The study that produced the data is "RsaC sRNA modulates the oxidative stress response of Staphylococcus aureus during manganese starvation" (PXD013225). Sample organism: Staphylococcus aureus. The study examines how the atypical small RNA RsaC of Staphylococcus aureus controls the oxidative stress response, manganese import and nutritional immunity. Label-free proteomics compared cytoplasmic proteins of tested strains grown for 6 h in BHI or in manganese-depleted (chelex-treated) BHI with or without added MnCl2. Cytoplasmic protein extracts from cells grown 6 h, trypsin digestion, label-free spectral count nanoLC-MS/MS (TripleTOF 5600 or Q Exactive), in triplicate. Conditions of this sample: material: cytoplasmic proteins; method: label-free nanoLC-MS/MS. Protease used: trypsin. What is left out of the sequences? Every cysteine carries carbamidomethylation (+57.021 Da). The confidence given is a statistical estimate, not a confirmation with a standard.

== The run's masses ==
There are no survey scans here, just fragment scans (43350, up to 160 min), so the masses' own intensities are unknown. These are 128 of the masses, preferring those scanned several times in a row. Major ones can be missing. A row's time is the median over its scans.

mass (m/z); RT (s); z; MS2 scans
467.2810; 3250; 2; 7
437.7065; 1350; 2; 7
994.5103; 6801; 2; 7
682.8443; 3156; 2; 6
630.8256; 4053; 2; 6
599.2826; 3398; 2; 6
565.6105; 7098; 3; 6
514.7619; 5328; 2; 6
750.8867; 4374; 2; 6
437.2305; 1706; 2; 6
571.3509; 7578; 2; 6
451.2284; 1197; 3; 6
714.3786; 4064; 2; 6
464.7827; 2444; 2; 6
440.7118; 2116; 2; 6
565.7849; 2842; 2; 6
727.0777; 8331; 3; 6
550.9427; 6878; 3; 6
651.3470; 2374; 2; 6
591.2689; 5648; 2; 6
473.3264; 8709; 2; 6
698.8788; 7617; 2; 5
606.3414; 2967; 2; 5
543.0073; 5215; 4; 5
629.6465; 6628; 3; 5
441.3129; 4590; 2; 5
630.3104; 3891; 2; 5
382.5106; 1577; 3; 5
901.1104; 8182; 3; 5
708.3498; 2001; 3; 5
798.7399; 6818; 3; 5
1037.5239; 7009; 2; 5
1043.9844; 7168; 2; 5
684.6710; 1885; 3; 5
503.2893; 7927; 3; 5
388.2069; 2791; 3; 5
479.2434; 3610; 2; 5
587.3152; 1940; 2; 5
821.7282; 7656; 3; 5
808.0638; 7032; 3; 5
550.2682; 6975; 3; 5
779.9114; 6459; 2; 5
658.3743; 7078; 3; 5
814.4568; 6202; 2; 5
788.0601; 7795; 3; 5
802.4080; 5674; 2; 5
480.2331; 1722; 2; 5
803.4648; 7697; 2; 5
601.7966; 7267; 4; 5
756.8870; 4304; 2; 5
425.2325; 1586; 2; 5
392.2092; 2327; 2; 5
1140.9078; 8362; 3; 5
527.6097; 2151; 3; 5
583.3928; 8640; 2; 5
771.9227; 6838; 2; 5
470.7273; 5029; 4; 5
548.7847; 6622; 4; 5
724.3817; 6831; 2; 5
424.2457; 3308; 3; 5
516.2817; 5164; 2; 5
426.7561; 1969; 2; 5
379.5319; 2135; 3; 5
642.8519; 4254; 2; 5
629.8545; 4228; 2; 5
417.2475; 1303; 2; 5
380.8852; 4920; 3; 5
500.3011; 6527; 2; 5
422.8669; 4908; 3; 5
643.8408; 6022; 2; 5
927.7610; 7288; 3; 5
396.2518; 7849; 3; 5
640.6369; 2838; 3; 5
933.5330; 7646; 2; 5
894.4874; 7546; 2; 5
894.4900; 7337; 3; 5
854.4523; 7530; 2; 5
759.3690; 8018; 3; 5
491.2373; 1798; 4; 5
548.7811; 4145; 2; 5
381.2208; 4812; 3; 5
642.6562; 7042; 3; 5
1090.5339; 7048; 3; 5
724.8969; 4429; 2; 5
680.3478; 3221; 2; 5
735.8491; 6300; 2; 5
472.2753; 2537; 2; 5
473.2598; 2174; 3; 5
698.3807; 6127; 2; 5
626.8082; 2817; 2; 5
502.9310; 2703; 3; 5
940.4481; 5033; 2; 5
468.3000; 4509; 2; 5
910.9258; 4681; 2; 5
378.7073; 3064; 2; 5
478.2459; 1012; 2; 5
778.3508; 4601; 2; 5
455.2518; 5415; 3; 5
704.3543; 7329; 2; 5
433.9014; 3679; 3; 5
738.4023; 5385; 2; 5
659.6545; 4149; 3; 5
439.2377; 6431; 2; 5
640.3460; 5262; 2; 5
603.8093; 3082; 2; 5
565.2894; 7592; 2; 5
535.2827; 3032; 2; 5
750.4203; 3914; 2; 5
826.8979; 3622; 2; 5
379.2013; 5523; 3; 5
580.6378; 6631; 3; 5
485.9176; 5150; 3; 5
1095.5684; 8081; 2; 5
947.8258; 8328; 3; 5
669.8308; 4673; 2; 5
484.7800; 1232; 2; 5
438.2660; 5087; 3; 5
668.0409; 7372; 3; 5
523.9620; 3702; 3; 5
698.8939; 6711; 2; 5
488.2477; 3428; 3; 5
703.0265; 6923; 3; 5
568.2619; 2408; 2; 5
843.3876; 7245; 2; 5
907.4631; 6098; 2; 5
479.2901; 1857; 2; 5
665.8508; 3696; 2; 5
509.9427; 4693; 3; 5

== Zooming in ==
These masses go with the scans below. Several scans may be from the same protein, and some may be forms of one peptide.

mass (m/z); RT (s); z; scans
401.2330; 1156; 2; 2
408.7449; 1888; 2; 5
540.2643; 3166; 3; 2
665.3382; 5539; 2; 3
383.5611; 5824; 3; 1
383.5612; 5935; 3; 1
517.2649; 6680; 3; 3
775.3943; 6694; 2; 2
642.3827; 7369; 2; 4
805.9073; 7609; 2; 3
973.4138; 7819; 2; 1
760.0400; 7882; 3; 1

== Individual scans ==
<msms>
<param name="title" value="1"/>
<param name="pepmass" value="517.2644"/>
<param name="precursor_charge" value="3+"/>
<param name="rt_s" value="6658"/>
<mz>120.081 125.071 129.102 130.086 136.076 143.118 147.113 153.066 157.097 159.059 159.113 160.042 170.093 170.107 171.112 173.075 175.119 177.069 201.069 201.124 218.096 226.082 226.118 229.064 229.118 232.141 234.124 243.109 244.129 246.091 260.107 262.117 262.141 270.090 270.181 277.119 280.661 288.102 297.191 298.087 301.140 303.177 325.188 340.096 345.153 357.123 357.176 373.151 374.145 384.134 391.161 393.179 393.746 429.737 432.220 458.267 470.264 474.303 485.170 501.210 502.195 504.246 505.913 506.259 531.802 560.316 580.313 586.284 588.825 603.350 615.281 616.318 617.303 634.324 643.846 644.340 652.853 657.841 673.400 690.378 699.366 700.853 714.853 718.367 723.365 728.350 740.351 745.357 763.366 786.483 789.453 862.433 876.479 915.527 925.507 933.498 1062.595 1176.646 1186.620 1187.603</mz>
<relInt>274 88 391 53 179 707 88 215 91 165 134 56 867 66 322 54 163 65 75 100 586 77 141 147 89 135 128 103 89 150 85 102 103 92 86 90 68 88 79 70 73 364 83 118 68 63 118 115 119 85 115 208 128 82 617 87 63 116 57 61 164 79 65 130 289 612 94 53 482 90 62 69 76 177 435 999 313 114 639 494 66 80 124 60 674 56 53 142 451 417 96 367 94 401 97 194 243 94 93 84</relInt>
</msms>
Possible identities: {"NMQNFELLKEAGR": "high, 99%"}
From: Bifunctional 3-deoxy-7-phosphoheptulonate synthase/chorismate mutase (TMSFP482_16460, A0A5S9I5T4)
Annotated peaks: 120.081 (imm F), 175.119 (y1), 218.096 (a2), 229.064 (b2-NH3), 232.141 (y2), 234.124 (internal NF-CO), 243.109 (internal QN), 246.091 (b2), 260.107 (internal MQ), 262.117 (internal NF), 277.119 (internal FE), 280.661 (y5^2), 303.177 (y3), 357.123 (b3-NH3), 373.151 (internal NFE-H2O), 391.161 (internal NFE), 393.746 (y7^2), 432.220 (y4), 458.267 (y8^2), 504.246 (internal NFEL), 531.802 (y9^2), 560.316 (y5), 580.313 (y10-NH3^2), 588.825 (y10^2), 643.846 (y11-H2O^2), 644.340 (y11-NH3^2), 652.853 (y11^2), 673.400 (y6), 718.367 (y12^2), 786.483 (y7), 915.527 (y8), 1062.595 (y9), 1176.646 (y10)

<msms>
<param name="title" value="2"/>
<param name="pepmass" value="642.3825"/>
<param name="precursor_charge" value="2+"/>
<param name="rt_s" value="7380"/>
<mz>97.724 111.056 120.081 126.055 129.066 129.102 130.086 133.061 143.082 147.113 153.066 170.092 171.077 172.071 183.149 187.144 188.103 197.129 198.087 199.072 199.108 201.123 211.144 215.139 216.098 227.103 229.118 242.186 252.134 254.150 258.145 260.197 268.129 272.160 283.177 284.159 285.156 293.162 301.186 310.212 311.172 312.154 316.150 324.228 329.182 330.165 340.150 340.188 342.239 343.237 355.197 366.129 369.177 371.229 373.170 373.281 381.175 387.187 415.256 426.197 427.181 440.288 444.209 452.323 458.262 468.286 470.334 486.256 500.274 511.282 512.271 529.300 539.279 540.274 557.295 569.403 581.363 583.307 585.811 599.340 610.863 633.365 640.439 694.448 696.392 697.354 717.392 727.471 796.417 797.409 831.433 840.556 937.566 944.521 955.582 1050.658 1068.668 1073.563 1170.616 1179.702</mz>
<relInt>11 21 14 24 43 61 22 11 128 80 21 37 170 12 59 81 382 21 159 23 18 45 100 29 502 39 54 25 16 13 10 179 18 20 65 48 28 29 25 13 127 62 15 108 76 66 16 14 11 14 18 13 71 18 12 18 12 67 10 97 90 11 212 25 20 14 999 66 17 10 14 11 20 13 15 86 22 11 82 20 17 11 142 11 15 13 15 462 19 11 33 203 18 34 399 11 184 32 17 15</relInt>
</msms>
Possible identities: {"NTLDISAVPILK": "high, 99%"}
From: Bifunctional 3-deoxy-7-phosphoheptulonate synthase/chorismate mutase (TMSFP482_16460, A0A5S9I5T4)
Annotated peaks: 129.102 (y1-H2O), 130.086 (y1-NH3), 147.113 (y1), 183.149 (internal PI-CO), 187.144 (internal TL-CO), 188.103 (a2), 197.129 (internal VP), 198.087 (b2-H2O), 199.072 (b2-NH3), 201.123 (internal IS), 211.144 (internal PI), 215.139 (internal TL), 216.098 (b2), 229.118 (internal LD), 242.186 (y2-H2O), 254.150 (internal ISA-H2O), 258.145 (internal SAV), 260.197 (y2), 272.160 (internal ISA), 301.186 (a3), 310.212 (internal VPI), 311.172 (b3-H2O), 312.154 (b3-NH3), 316.150 (internal DIS), 324.228 (internal PIL), 329.182 (b3), 330.165 (internal TLD), 355.197 (internal SAVP), 371.229 (internal ISAV), 373.281 (y3), 387.187 (internal DISA), 426.197 (b4-H2O), 427.181 (b4-NH3), 444.209 (b4), 452.323 (y4-H2O), 470.334 (y4), 529.300 (a5), 539.279 (b5-H2O), 557.295 (b5), 569.403 (y5), 640.439 (y6), 697.354 (b7-H2O), 727.471 (y7), 796.417 (b8-H2O), 797.409 (b8-NH3), 840.556 (y8), 937.566 (y9-H2O), 955.582 (y9), 1050.658 (y10-H2O), 1068.668 (y10)

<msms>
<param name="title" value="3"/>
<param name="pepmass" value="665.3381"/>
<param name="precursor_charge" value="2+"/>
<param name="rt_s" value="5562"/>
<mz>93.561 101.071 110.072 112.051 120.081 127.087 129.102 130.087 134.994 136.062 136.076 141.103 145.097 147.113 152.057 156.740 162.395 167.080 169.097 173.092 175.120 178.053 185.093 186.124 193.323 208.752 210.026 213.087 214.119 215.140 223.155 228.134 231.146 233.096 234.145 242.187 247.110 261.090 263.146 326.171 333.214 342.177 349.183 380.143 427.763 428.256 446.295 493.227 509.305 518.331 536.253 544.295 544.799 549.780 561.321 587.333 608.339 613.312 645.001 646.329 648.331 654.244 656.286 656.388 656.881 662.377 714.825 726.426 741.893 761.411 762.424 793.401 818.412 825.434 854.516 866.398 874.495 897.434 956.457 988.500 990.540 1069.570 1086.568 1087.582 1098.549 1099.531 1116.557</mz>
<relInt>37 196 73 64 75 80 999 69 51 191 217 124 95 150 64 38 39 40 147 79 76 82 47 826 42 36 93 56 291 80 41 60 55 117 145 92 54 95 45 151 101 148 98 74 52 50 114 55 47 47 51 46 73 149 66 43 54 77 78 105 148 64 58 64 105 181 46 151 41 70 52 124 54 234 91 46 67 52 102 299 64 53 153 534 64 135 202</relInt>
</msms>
Possible identities: {"NVQYYTDIVSK": "high, 99%"}
From: Replicative DNA helicase (dnaC_1, A0AB74Q1G1)
Annotated peaks: 101.071 (imm Q), 129.102 (y1-H2O), 130.087 (y1-NH3), 136.076 (imm Y), 147.113 (y1), 186.124 (a2), 214.119 (b2), 234.145 (y2), 333.214 (y3), 342.177 (b3), 380.143 (internal YTD), 446.295 (y4), 493.227 (internal YTDI), 544.295 (y5-NH3), 549.780 (y9-H2O^2), 561.321 (y5), 662.377 (y6), 825.434 (y7), 988.500 (y8), 1098.549 (y9-H2O), 1099.531 (y9-NH3), 1116.557 (y9)

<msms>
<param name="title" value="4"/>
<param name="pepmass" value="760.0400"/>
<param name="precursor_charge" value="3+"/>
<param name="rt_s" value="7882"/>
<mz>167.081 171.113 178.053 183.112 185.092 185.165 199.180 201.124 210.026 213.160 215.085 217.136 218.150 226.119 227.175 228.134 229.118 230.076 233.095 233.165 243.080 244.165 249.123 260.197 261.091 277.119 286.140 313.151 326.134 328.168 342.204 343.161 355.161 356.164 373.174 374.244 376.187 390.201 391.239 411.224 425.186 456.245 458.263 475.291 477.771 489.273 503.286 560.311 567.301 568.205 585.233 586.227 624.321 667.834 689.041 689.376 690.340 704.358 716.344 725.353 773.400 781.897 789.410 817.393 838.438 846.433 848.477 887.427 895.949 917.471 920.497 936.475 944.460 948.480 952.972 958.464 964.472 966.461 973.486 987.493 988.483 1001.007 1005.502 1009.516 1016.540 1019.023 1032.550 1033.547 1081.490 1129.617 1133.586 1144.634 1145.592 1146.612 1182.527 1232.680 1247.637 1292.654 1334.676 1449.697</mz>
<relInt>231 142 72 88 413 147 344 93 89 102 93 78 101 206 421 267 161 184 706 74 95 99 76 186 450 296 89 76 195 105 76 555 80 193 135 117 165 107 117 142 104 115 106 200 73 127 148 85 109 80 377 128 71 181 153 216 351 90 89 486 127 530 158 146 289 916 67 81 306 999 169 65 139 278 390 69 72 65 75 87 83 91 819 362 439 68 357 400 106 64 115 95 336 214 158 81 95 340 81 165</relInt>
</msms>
Possible identities: {"EMLNDLIDSNKGPFNDNTIK": "high, 99%"}
From: Bifunctional 3-deoxy-7-phosphoheptulonate synthase/chorismate mutase (TMSFP482_16460, A0A5S9I5T4)
Annotated peaks: 233.095 (a2), 243.080 (b2-H2O), 260.197 (y2), 261.091 (b2), 342.204 (internal DLI), 343.161 (internal LND), 356.164 (b3-H2O), 456.245 (internal LNDL), 458.263 (y4-NH3), 475.291 (y4), 567.301 (y10^2), 585.233 (b5-H2O), 624.321 (y11^2), 667.834 (y12^2), 704.358 (y6), 716.344 (y13-H2O^2), 725.353 (y13^2), 781.897 (y14^2), 838.438 (y15^2), 895.949 (y16^2), 944.460 (y17-NH3^2), 948.480 (y8), 952.972 (y17^2), 987.493 (y9-H2O), 988.483 (y9-NH3), 1001.007 (y18-NH3^2), 1005.502 (y9), 1009.516 (y18^2), 1133.586 (y10), 1247.637 (y11), 1334.676 (y12), 1449.697 (y13)

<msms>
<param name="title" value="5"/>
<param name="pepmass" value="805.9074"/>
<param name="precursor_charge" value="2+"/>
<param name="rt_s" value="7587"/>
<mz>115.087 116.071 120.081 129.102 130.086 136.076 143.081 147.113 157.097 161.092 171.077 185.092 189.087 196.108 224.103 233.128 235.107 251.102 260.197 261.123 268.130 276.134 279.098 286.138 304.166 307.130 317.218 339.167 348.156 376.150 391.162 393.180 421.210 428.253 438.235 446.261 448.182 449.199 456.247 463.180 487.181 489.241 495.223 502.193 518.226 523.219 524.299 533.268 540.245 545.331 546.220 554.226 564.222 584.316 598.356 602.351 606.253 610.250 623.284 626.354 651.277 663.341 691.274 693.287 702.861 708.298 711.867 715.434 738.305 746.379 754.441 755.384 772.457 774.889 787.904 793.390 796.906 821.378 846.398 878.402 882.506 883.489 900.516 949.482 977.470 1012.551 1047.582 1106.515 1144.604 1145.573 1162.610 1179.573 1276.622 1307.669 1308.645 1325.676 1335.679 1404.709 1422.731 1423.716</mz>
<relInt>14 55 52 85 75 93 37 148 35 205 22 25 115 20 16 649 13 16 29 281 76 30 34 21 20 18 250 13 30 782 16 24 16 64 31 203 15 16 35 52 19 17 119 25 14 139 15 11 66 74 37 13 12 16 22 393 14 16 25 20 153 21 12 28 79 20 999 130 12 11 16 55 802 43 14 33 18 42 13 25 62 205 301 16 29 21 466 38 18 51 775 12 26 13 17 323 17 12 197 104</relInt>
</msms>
Possible identities: {"TSPYDFQGLGVEGLK": "high, 99%"}
From: Bifunctional 3-deoxy-7-phosphoheptulonate synthase/chorismate mutase (TMSFP482_16460, A0A5S9I5T4)
Annotated peaks: 120.081 (imm F), 129.102 (y1-H2O), 130.086 (y1-NH3), 136.076 (imm Y), 147.113 (y1), 157.097 (internal GV), 161.092 (a2), 171.077 (b2-H2O), 185.092 (internal SP), 189.087 (b2), 233.128 (internal PY-CO), 251.102 (internal YD-CO), 260.197 (y2), 261.123 (internal PY), 268.130 (b3-H2O), 276.134 (internal FQ), 279.098 (internal YD), 286.138 (b3), 317.218 (y3), 348.156 (internal SPY), 376.150 (internal PYD), 391.162 (internal DFQ), 421.210 (a4), 428.253 (y4-H2O), 446.261 (y4), 448.182 (internal DFQG), 449.199 (b4), 463.180 (internal SPYD), 523.219 (internal PYDF), 524.299 (y10^2), 545.331 (y5), 546.220 (b5-H2O), 554.226 (internal YDFQ), 602.351 (y6), 651.277 (internal PYDFQ), 663.341 (y12^2), 693.287 (b6-H2O), 702.861 (y13-H2O^2), 708.298 (internal PYDFQG), 711.867 (y13^2), 715.434 (y7), 746.379 (y14-H2O^2), 754.441 (y8-H2O), 755.384 (y14^2), 772.457 (y8), 796.906 (precursor-H2O^2), 882.506 (y9-H2O), 883.489 (y9-NH3), 900.516 (y9), 1047.582 (y10), 1144.604 (y11-H2O), 1162.610 (y11), 1307.669 (y12-H2O), 1308.645 (y12-NH3), 1325.676 (y12), 1404.709 (y13-H2O), 1422.731 (y13)

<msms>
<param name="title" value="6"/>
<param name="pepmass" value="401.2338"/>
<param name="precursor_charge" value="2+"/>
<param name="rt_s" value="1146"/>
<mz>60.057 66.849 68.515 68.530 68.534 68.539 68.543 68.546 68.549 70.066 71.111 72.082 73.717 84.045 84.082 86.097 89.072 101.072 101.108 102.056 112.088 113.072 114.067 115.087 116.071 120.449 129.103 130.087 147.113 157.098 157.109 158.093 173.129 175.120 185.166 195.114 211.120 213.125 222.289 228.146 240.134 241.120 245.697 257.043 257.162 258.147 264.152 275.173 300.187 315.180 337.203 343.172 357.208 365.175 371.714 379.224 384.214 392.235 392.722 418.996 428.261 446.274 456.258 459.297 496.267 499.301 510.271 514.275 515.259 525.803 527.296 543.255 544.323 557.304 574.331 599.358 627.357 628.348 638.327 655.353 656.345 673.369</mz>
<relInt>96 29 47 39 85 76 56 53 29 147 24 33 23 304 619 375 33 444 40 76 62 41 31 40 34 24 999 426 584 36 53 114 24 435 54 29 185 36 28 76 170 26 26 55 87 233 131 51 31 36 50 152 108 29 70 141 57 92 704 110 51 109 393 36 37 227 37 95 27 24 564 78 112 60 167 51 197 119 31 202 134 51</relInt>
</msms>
Possible identities: {"RGELAQK": "fairly high, 95%"}
From: Bifunctional 3-deoxy-7-phosphoheptulonate synthase/chorismate mutase (TMSFP482_16460, A0A5S9I5T4)
Annotated peaks: 84.045 (imm E-H2O), 84.082 (imm K-NH3), 86.097 (imm L/I), 101.072 (imm Q), 101.108 (imm K), 102.056 (imm E), 112.088 (imm R-NH3), 129.103 (y1-H2O), 130.087 (y1-NH3), 147.113 (y1), 257.162 (y2-H2O), 258.147 (y2-NH3), 264.152 (b5^2), 275.173 (y2), 315.180 (a3), 343.172 (b3), 392.722 (precursor-NH3^2), 428.261 (a4), 456.258 (b4), 459.297 (y4), 499.301 (a5), 510.271 (b5-NH3), 527.296 (b5), 627.357 (a6), 638.327 (b6-NH3), 655.353 (b6)

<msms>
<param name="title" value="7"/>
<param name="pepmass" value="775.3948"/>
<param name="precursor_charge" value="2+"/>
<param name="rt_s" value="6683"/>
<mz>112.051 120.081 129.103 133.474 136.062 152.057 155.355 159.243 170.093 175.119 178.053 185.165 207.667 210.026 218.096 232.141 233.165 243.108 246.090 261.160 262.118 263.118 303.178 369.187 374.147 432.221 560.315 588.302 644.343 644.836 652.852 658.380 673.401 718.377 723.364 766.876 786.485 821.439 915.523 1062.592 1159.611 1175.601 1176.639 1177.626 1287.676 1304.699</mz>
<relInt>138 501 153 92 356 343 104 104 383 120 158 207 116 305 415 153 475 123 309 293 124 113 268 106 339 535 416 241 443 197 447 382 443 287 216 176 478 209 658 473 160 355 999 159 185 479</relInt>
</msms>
The same neutral mass as scan 1, at another charge and at about the same time. Shared peaks include that scan's y5, y6, y7, y8, y9, y10, y11^2 and y12^2.
Possible identities: {"NMQNFELLKEAGR": "high, 99%"}
From: Bifunctional 3-deoxy-7-phosphoheptulonate synthase/chorismate mutase (TMSFP482_16460, A0A5S9I5T4)
Annotated peaks: 120.081 (imm F), 175.119 (y1), 218.096 (a2), 232.141 (y2), 243.108 (internal QN), 246.090 (b2), 262.118 (internal NF), 303.178 (y3), 374.147 (b3), 432.221 (y4), 560.315 (y5), 644.343 (y11-NH3^2), 652.852 (y11^2), 673.401 (y6), 718.377 (y12^2), 766.876 (precursor-NH3^2), 786.485 (y7), 915.523 (y8), 1062.592 (y9), 1159.611 (y10-NH3), 1176.639 (y10), 1287.676 (y11-NH3), 1304.699 (y11)

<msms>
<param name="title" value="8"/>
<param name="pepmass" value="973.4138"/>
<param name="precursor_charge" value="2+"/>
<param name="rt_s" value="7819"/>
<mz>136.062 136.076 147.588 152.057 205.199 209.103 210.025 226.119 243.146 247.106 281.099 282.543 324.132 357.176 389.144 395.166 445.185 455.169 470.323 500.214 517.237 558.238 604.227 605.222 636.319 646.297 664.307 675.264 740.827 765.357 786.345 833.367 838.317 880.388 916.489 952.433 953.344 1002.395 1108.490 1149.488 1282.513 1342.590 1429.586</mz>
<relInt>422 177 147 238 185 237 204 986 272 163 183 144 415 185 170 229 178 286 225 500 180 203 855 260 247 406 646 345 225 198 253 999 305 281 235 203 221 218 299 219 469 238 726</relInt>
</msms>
Possible identities: {"(pyro)-QYNKFTDIDYAHADMM": "high, 99%"}
From: Replicative DNA helicase (dnaC_1, A0AB74Q1G1)
Annotated peaks: 136.076 (imm Y), 209.103 (internal AH), 243.146 (internal NK), 247.106 (a2), 281.099 (y2), 324.132 (internal HAD), 389.144 (b3), 395.166 (internal AHAD), 455.169 (internal HADM), 500.214 (b4-NH3), 517.237 (b4), 604.227 (y5), 646.297 (b5-H2O), 664.307 (b5), 675.264 (y6), 765.357 (b6), 833.367 (b14^2), 838.317 (y7), 880.388 (b7), 953.344 (y8), 1108.490 (b9), 1282.513 (y11), 1342.590 (b11), 1429.586 (y12)

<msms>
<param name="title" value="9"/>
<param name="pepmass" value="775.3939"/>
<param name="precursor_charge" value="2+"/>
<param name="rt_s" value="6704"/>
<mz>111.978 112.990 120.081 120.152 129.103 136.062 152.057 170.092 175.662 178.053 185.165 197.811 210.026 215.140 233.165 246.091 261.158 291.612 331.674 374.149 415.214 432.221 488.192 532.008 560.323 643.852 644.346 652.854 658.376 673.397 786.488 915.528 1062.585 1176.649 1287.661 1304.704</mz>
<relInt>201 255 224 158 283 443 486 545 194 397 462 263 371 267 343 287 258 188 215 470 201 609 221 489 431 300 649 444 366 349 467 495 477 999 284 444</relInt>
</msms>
Same precursor as scan 7 and at about the same time. Recurring here: scan 7's y5, y6, y7, y8, y9, y10, y11 and y11^2.
Possible identities: {"NMQNFELLKEAGR": "high, 99%"}
From: Bifunctional 3-deoxy-7-phosphoheptulonate synthase/chorismate mutase (TMSFP482_16460, A0A5S9I5T4)
Annotated peaks: 120.081 (imm F), 246.091 (b2), 374.149 (b3), 432.221 (y4), 488.192 (b4), 560.323 (y5), 643.852 (y11-H2O^2), 644.346 (y11-NH3^2), 652.854 (y11^2), 673.397 (y6), 786.488 (y7), 915.528 (y8), 1062.585 (y9), 1176.649 (y10), 1287.661 (y11-NH3), 1304.704 (y11)

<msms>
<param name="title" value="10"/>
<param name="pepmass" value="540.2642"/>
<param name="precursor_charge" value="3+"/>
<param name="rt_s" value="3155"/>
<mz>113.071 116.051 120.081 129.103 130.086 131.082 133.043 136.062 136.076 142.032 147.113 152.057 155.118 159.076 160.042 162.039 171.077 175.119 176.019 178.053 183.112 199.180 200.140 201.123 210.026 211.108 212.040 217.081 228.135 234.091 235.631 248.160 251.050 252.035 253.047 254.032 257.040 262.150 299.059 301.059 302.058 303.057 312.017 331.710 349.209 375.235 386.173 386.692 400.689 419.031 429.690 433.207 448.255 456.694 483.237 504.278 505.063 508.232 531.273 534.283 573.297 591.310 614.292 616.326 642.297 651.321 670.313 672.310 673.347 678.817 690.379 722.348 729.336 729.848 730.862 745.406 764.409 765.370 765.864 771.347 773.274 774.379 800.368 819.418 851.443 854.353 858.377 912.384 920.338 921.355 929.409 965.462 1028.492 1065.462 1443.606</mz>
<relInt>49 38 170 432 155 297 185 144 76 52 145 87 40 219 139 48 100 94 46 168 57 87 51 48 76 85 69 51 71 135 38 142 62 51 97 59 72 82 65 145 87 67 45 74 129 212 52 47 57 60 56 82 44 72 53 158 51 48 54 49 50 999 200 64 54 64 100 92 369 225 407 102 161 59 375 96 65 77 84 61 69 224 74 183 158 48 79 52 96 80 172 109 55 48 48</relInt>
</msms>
Possible identities: {"ASDNRQQEVSEISR": "high, 99%"}
From: Replicative DNA helicase (dnaC_1, A0AB74Q1G1)
Annotated peaks: 131.082 (a2), 159.076 (b2), 175.119 (y1), 183.112 (internal IS-H2O), 201.123 (internal IS), 217.081 (internal SE), 262.150 (y2), 375.235 (y3), 400.689 (b7^2), 456.694 (b8-NH3^2), 504.278 (y4), 573.297 (y5-H2O), 591.310 (y5), 616.326 (y10^2), 670.313 (b12-H2O^2), 672.310 (b6), 673.347 (y11^2), 690.379 (y6), 722.348 (y12-NH3^2), 730.862 (y12^2), 765.370 (y13-H2O^2), 765.864 (y13-NH3^2), 774.379 (y13^2), 800.368 (b7), 819.418 (y7), 912.384 (b8-NH3), 929.409 (b8), 1028.492 (b9)

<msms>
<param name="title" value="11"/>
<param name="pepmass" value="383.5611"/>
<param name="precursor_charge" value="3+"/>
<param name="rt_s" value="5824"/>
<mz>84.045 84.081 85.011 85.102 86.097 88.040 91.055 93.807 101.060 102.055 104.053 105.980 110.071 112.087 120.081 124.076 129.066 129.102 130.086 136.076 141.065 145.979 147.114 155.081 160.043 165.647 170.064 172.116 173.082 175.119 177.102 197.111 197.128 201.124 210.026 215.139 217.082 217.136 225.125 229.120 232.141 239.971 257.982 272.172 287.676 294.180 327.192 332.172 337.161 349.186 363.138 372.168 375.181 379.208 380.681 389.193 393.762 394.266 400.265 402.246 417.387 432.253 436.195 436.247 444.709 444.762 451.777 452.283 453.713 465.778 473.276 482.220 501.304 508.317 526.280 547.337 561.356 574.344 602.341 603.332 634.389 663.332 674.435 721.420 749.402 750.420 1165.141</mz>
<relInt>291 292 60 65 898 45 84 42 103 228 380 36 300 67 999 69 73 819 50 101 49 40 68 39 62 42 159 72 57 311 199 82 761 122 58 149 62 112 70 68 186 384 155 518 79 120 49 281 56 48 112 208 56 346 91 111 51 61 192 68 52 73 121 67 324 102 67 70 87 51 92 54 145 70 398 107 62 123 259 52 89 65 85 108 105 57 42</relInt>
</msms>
Possible identities: {"FIRGGAFKPR": "high, 99%"}
From: Bifunctional 3-deoxy-7-phosphoheptulonate synthase/chorismate mutase (TMSFP482_16460, A0A5S9I5T4)
Annotated peaks: 84.081 (imm K-NH3), 86.097 (imm L/I), 112.087 (imm R-NH3), 120.081 (imm F), 175.119 (y1), 272.172 (y2), 400.265 (y3), 436.247 (y8-NH3^2), 444.762 (y8^2), 501.304 (y9^2), 547.337 (y4), 574.344 (a6), 602.341 (b6)

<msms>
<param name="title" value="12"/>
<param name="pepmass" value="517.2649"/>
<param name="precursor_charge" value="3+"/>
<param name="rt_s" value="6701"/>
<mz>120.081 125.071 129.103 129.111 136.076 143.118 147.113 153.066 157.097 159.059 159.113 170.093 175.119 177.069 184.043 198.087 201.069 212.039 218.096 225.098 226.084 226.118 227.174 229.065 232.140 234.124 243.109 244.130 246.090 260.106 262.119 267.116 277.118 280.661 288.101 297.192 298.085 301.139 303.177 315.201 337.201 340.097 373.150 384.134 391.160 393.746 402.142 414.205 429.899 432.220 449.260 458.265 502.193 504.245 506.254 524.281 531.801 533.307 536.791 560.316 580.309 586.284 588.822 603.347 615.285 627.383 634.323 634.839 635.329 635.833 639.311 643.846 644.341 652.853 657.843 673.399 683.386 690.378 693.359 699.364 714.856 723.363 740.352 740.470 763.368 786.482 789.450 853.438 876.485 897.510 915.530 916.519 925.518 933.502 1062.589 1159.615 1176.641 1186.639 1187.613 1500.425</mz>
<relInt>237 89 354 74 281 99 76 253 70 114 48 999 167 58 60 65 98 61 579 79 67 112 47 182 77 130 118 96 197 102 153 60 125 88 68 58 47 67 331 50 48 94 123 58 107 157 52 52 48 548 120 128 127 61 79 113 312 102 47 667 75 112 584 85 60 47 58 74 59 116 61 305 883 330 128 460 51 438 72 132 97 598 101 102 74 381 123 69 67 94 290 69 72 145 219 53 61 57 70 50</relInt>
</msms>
The same neutral mass as scan 9, at another charge and at about the same time. Recurring here: that scan's y4, y5, y6, y7, y8, y9, y10 and y11^2.
Possible identities: {"NMQNFELLKEAGR": "high, 99%"}
From: Bifunctional 3-deoxy-7-phosphoheptulonate synthase/chorismate mutase (TMSFP482_16460, A0A5S9I5T4)
Annotated peaks: 120.081 (imm F), 175.119 (y1), 218.096 (a2), 227.174 (internal LL), 229.065 (b2-NH3), 232.140 (y2), 234.124 (internal NF-CO), 243.109 (internal QN), 246.090 (b2), 260.106 (internal MQ), 262.119 (internal NF), 277.118 (internal FE), 280.661 (y5^2), 303.177 (y3), 337.201 (y6^2), 373.150 (internal NFE-H2O), 391.160 (internal NFE), 393.746 (y7^2), 414.205 (y4-H2O), 432.220 (y4), 449.260 (y8-H2O^2), 458.265 (y8^2), 504.245 (internal NFEL), 531.801 (y9^2), 560.316 (y5), 580.309 (y10-NH3^2), 588.822 (y10^2), 643.846 (y11-H2O^2), 644.341 (y11-NH3^2), 652.853 (y11^2), 673.399 (y6), 786.482 (y7), 897.510 (y8-H2O), 915.530 (y8), 1062.589 (y9), 1159.615 (y10-NH3), 1176.641 (y10)

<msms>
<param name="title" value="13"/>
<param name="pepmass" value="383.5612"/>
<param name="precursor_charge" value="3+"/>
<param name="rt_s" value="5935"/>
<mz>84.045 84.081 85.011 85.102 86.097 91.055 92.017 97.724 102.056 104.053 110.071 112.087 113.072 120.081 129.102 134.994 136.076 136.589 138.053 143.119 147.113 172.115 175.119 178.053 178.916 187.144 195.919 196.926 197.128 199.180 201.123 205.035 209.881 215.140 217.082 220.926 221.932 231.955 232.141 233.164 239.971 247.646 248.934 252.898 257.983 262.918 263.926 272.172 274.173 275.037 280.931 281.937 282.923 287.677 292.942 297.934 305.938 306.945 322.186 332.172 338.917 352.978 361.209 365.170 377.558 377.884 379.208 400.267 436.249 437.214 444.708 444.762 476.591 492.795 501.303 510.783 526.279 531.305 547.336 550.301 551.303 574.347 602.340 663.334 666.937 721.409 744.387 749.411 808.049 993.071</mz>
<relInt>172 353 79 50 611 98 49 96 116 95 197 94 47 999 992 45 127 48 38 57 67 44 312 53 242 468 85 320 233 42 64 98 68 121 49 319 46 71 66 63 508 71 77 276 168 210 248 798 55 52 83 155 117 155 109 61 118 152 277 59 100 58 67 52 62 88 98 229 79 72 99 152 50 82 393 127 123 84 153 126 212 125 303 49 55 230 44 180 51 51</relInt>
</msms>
The same precursor as scan 11, but 2 min later. Shared peaks include scan 11's b6, y1, y2, y3, y4, y8^2 and y9^2.
Possible identities: {"FIRGGAFKPR": "high, 99%"}
From: Bifunctional 3-deoxy-7-phosphoheptulonate synthase/chorismate mutase (TMSFP482_16460, A0A5S9I5T4)
Annotated peaks: 84.081 (imm K-NH3), 86.097 (imm L/I), 112.087 (imm R-NH3), 120.081 (imm F), 136.589 (y2^2), 175.119 (y1), 233.164 (a2), 272.172 (y2), 274.173 (y4^2), 377.558 (precursor-H2O^3), 377.884 (precursor-NH3^3), 400.267 (y3), 436.249 (y8-NH3^2), 444.762 (y8^2), 492.795 (y9-NH3^2), 501.303 (y9^2), 531.305 (b5), 547.336 (y4), 574.347 (a6), 602.340 (b6), 749.411 (b7)

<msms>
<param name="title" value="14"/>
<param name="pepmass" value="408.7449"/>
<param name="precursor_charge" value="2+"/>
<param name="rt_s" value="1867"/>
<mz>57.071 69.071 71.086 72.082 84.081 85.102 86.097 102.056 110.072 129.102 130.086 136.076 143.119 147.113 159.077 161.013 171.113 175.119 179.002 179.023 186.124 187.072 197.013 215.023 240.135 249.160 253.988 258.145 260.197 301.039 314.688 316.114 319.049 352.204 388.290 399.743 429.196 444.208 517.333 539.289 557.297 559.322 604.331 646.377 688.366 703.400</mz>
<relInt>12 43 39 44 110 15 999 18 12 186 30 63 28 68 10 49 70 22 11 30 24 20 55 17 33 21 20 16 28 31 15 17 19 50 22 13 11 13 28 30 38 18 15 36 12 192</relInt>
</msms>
Possible identities: {"IGEEKLK": "high, 99%"}
From: Bifunctional 3-deoxy-7-phosphoheptulonate synthase/chorismate mutase (TMSFP482_16460, A0A5S9I5T4)
Annotated peaks: 84.081 (imm K-NH3), 86.097 (imm L/I), 102.056 (imm E), 129.102 (y1-H2O), 130.086 (y1-NH3), 143.119 (a2), 147.113 (y1), 159.077 (internal GE-CO), 171.113 (b2), 187.072 (internal GE), 240.135 (internal EK-H2O), 258.145 (internal EK), 260.197 (y2), 314.688 (y5-H2O^2), 316.114 (internal GEE), 352.204 (y6^2), 388.290 (y3), 399.743 (precursor-H2O^2), 429.196 (b4), 444.208 (internal GEEK), 517.333 (y4), 539.289 (b5-H2O), 557.297 (b5), 646.377 (y5), 703.400 (y6)

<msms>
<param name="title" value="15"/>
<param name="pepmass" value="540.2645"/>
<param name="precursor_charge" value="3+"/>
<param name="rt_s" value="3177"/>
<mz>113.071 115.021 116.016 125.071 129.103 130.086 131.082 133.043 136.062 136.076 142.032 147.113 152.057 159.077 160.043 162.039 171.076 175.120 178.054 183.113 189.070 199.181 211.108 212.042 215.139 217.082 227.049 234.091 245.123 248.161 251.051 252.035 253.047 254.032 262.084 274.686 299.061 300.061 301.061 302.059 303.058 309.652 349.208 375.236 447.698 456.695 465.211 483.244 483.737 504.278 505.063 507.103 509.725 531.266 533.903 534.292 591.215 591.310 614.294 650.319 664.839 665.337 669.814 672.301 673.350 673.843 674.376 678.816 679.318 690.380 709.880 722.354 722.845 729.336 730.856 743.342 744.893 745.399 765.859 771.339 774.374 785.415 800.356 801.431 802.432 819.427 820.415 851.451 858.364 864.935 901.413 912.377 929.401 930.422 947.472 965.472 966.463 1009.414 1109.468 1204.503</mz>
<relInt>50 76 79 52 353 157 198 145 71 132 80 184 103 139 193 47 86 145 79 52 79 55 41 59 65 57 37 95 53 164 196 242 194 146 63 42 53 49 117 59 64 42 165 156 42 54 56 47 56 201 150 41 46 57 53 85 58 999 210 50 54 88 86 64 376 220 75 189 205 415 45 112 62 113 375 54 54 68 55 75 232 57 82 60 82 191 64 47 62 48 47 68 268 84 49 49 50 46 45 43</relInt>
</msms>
Same precursor as scan 10 and at about the same time. Shared peaks include that scan's y3, y4, y5, y6, y7, y11^2, y12^2 and y13^2.
Possible identities: {"ASDNRQQEVSEISR": "high, 99%"}
From: Replicative DNA helicase (dnaC_1, A0AB74Q1G1)
Annotated peaks: 131.082 (a2), 159.077 (b2), 175.120 (y1), 217.082 (internal SE), 245.123 (y2-NH3), 375.236 (y3), 456.695 (b8-NH3^2), 465.211 (b8^2), 504.278 (y4), 591.310 (y5), 664.839 (y11-NH3^2), 665.337 (y11-NH3^2 iso1), 672.301 (b6), 673.350 (y11^2), 679.318 (b12^2), 690.380 (y6), 722.354 (y12-NH3^2), 722.845 (b13^2), 730.856 (y12^2), 765.859 (y13-NH3^2), 774.374 (y13^2), 800.356 (b7), 819.427 (y7), 901.413 (a8), 912.377 (b8-NH3), 929.401 (b8), 947.472 (y8)

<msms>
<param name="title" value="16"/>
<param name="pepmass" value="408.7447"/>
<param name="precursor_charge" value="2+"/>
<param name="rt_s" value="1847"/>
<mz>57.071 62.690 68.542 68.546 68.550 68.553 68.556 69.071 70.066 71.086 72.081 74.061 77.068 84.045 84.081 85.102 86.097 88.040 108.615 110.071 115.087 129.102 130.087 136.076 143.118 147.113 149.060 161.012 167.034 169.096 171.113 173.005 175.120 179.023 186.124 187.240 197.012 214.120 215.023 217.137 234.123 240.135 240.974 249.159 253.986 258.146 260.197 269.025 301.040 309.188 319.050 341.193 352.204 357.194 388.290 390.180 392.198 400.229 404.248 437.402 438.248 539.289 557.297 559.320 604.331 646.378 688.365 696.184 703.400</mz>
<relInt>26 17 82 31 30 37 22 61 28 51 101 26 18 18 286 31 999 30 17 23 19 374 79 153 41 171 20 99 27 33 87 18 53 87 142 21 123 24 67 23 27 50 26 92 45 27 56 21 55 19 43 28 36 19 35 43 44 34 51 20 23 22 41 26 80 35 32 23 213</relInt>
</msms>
Same precursor as scan 14 and at about the same time. Recurring here: that scan's b2, b5, y1, y2, y3, y5, y6 and y6^2.
Possible identities: {"IGEEKLK": "fairly high, 95%"}
From: Bifunctional 3-deoxy-7-phosphoheptulonate synthase/chorismate mutase (TMSFP482_16460, A0A5S9I5T4)
Annotated peaks: 84.045 (imm E-H2O), 84.081 (imm K-NH3), 86.097 (imm L/I), 129.102 (y1-H2O), 130.087 (y1-NH3), 143.118 (a2), 147.113 (y1), 171.113 (b2), 260.197 (y2), 352.204 (y6^2), 388.290 (y3), 400.229 (precursor-NH3^2), 557.297 (b5), 646.378 (y5), 703.400 (y6)

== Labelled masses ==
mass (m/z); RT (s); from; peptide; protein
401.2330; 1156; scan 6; RGELAQK; Bifunctional 3-deoxy-7-phosphoheptulonate synthase/chorismate mutase (A0A5S9I5T4)
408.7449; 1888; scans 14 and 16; IGEEKLK; Bifunctional 3-deoxy-7-phosphoheptulonate synthase/chorismate mutase (A0A5S9I5T4)
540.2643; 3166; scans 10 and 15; ASDNRQQEVSEISR; Replicative DNA helicase (A0AB74Q1G1)
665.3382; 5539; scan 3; NVQYYTDIVSK; Replicative DNA helicase (A0AB74Q1G1)
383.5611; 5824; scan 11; FIRGGAFKPR; Bifunctional 3-deoxy-7-phosphoheptulonate synthase/chorismate mutase (A0A5S9I5T4)
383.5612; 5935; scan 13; FIRGGAFKPR; Bifunctional 3-deoxy-7-phosphoheptulonate synthase/chorismate mutase (A0A5S9I5T4)
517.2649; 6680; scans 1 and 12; NMQNFELLKEAGR; Bifunctional 3-deoxy-7-phosphoheptulonate synthase/chorismate mutase (A0A5S9I5T4)
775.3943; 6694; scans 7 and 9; NMQNFELLKEAGR; Bifunctional 3-deoxy-7-phosphoheptulonate synthase/chorismate mutase (A0A5S9I5T4)
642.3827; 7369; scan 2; NTLDISAVPILK; Bifunctional 3-deoxy-7-phosphoheptulonate synthase/chorismate mutase (A0A5S9I5T4)
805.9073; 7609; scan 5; TSPYDFQGLGVEGLK; Bifunctional 3-deoxy-7-phosphoheptulonate synthase/chorismate mutase (A0A5S9I5T4)
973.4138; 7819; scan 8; (pyro)-QYNKFTDIDYAHADMM; Replicative DNA helicase (A0AB74Q1G1)
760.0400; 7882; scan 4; EMLNDLIDSNKGPFNDNTIK; Bifunctional 3-deoxy-7-phosphoheptulonate synthase/chorismate mutase (A0A5S9I5T4)

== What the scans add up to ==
- Scans 1, 2, 4, 5, 6, 7, 9, 11, 12, 13, 14 and 16: 7 peptides of Bifunctional 3-deoxy-7-phosphoheptulonate synthase/chorismate mutase (TMSFP482_16460, A0A5S9I5T4). These scans cover residues 26-39, 52-71, 148-172, 211-223 and 272-283 of its 363 residues.
- Scans 3, 8, 10 and 15: 3 peptides of Replicative DNA helicase (dnaC_1, A0AB74Q1G1). These scans cover residues 101-111, 333-346 and 451-466 of its 466 residues.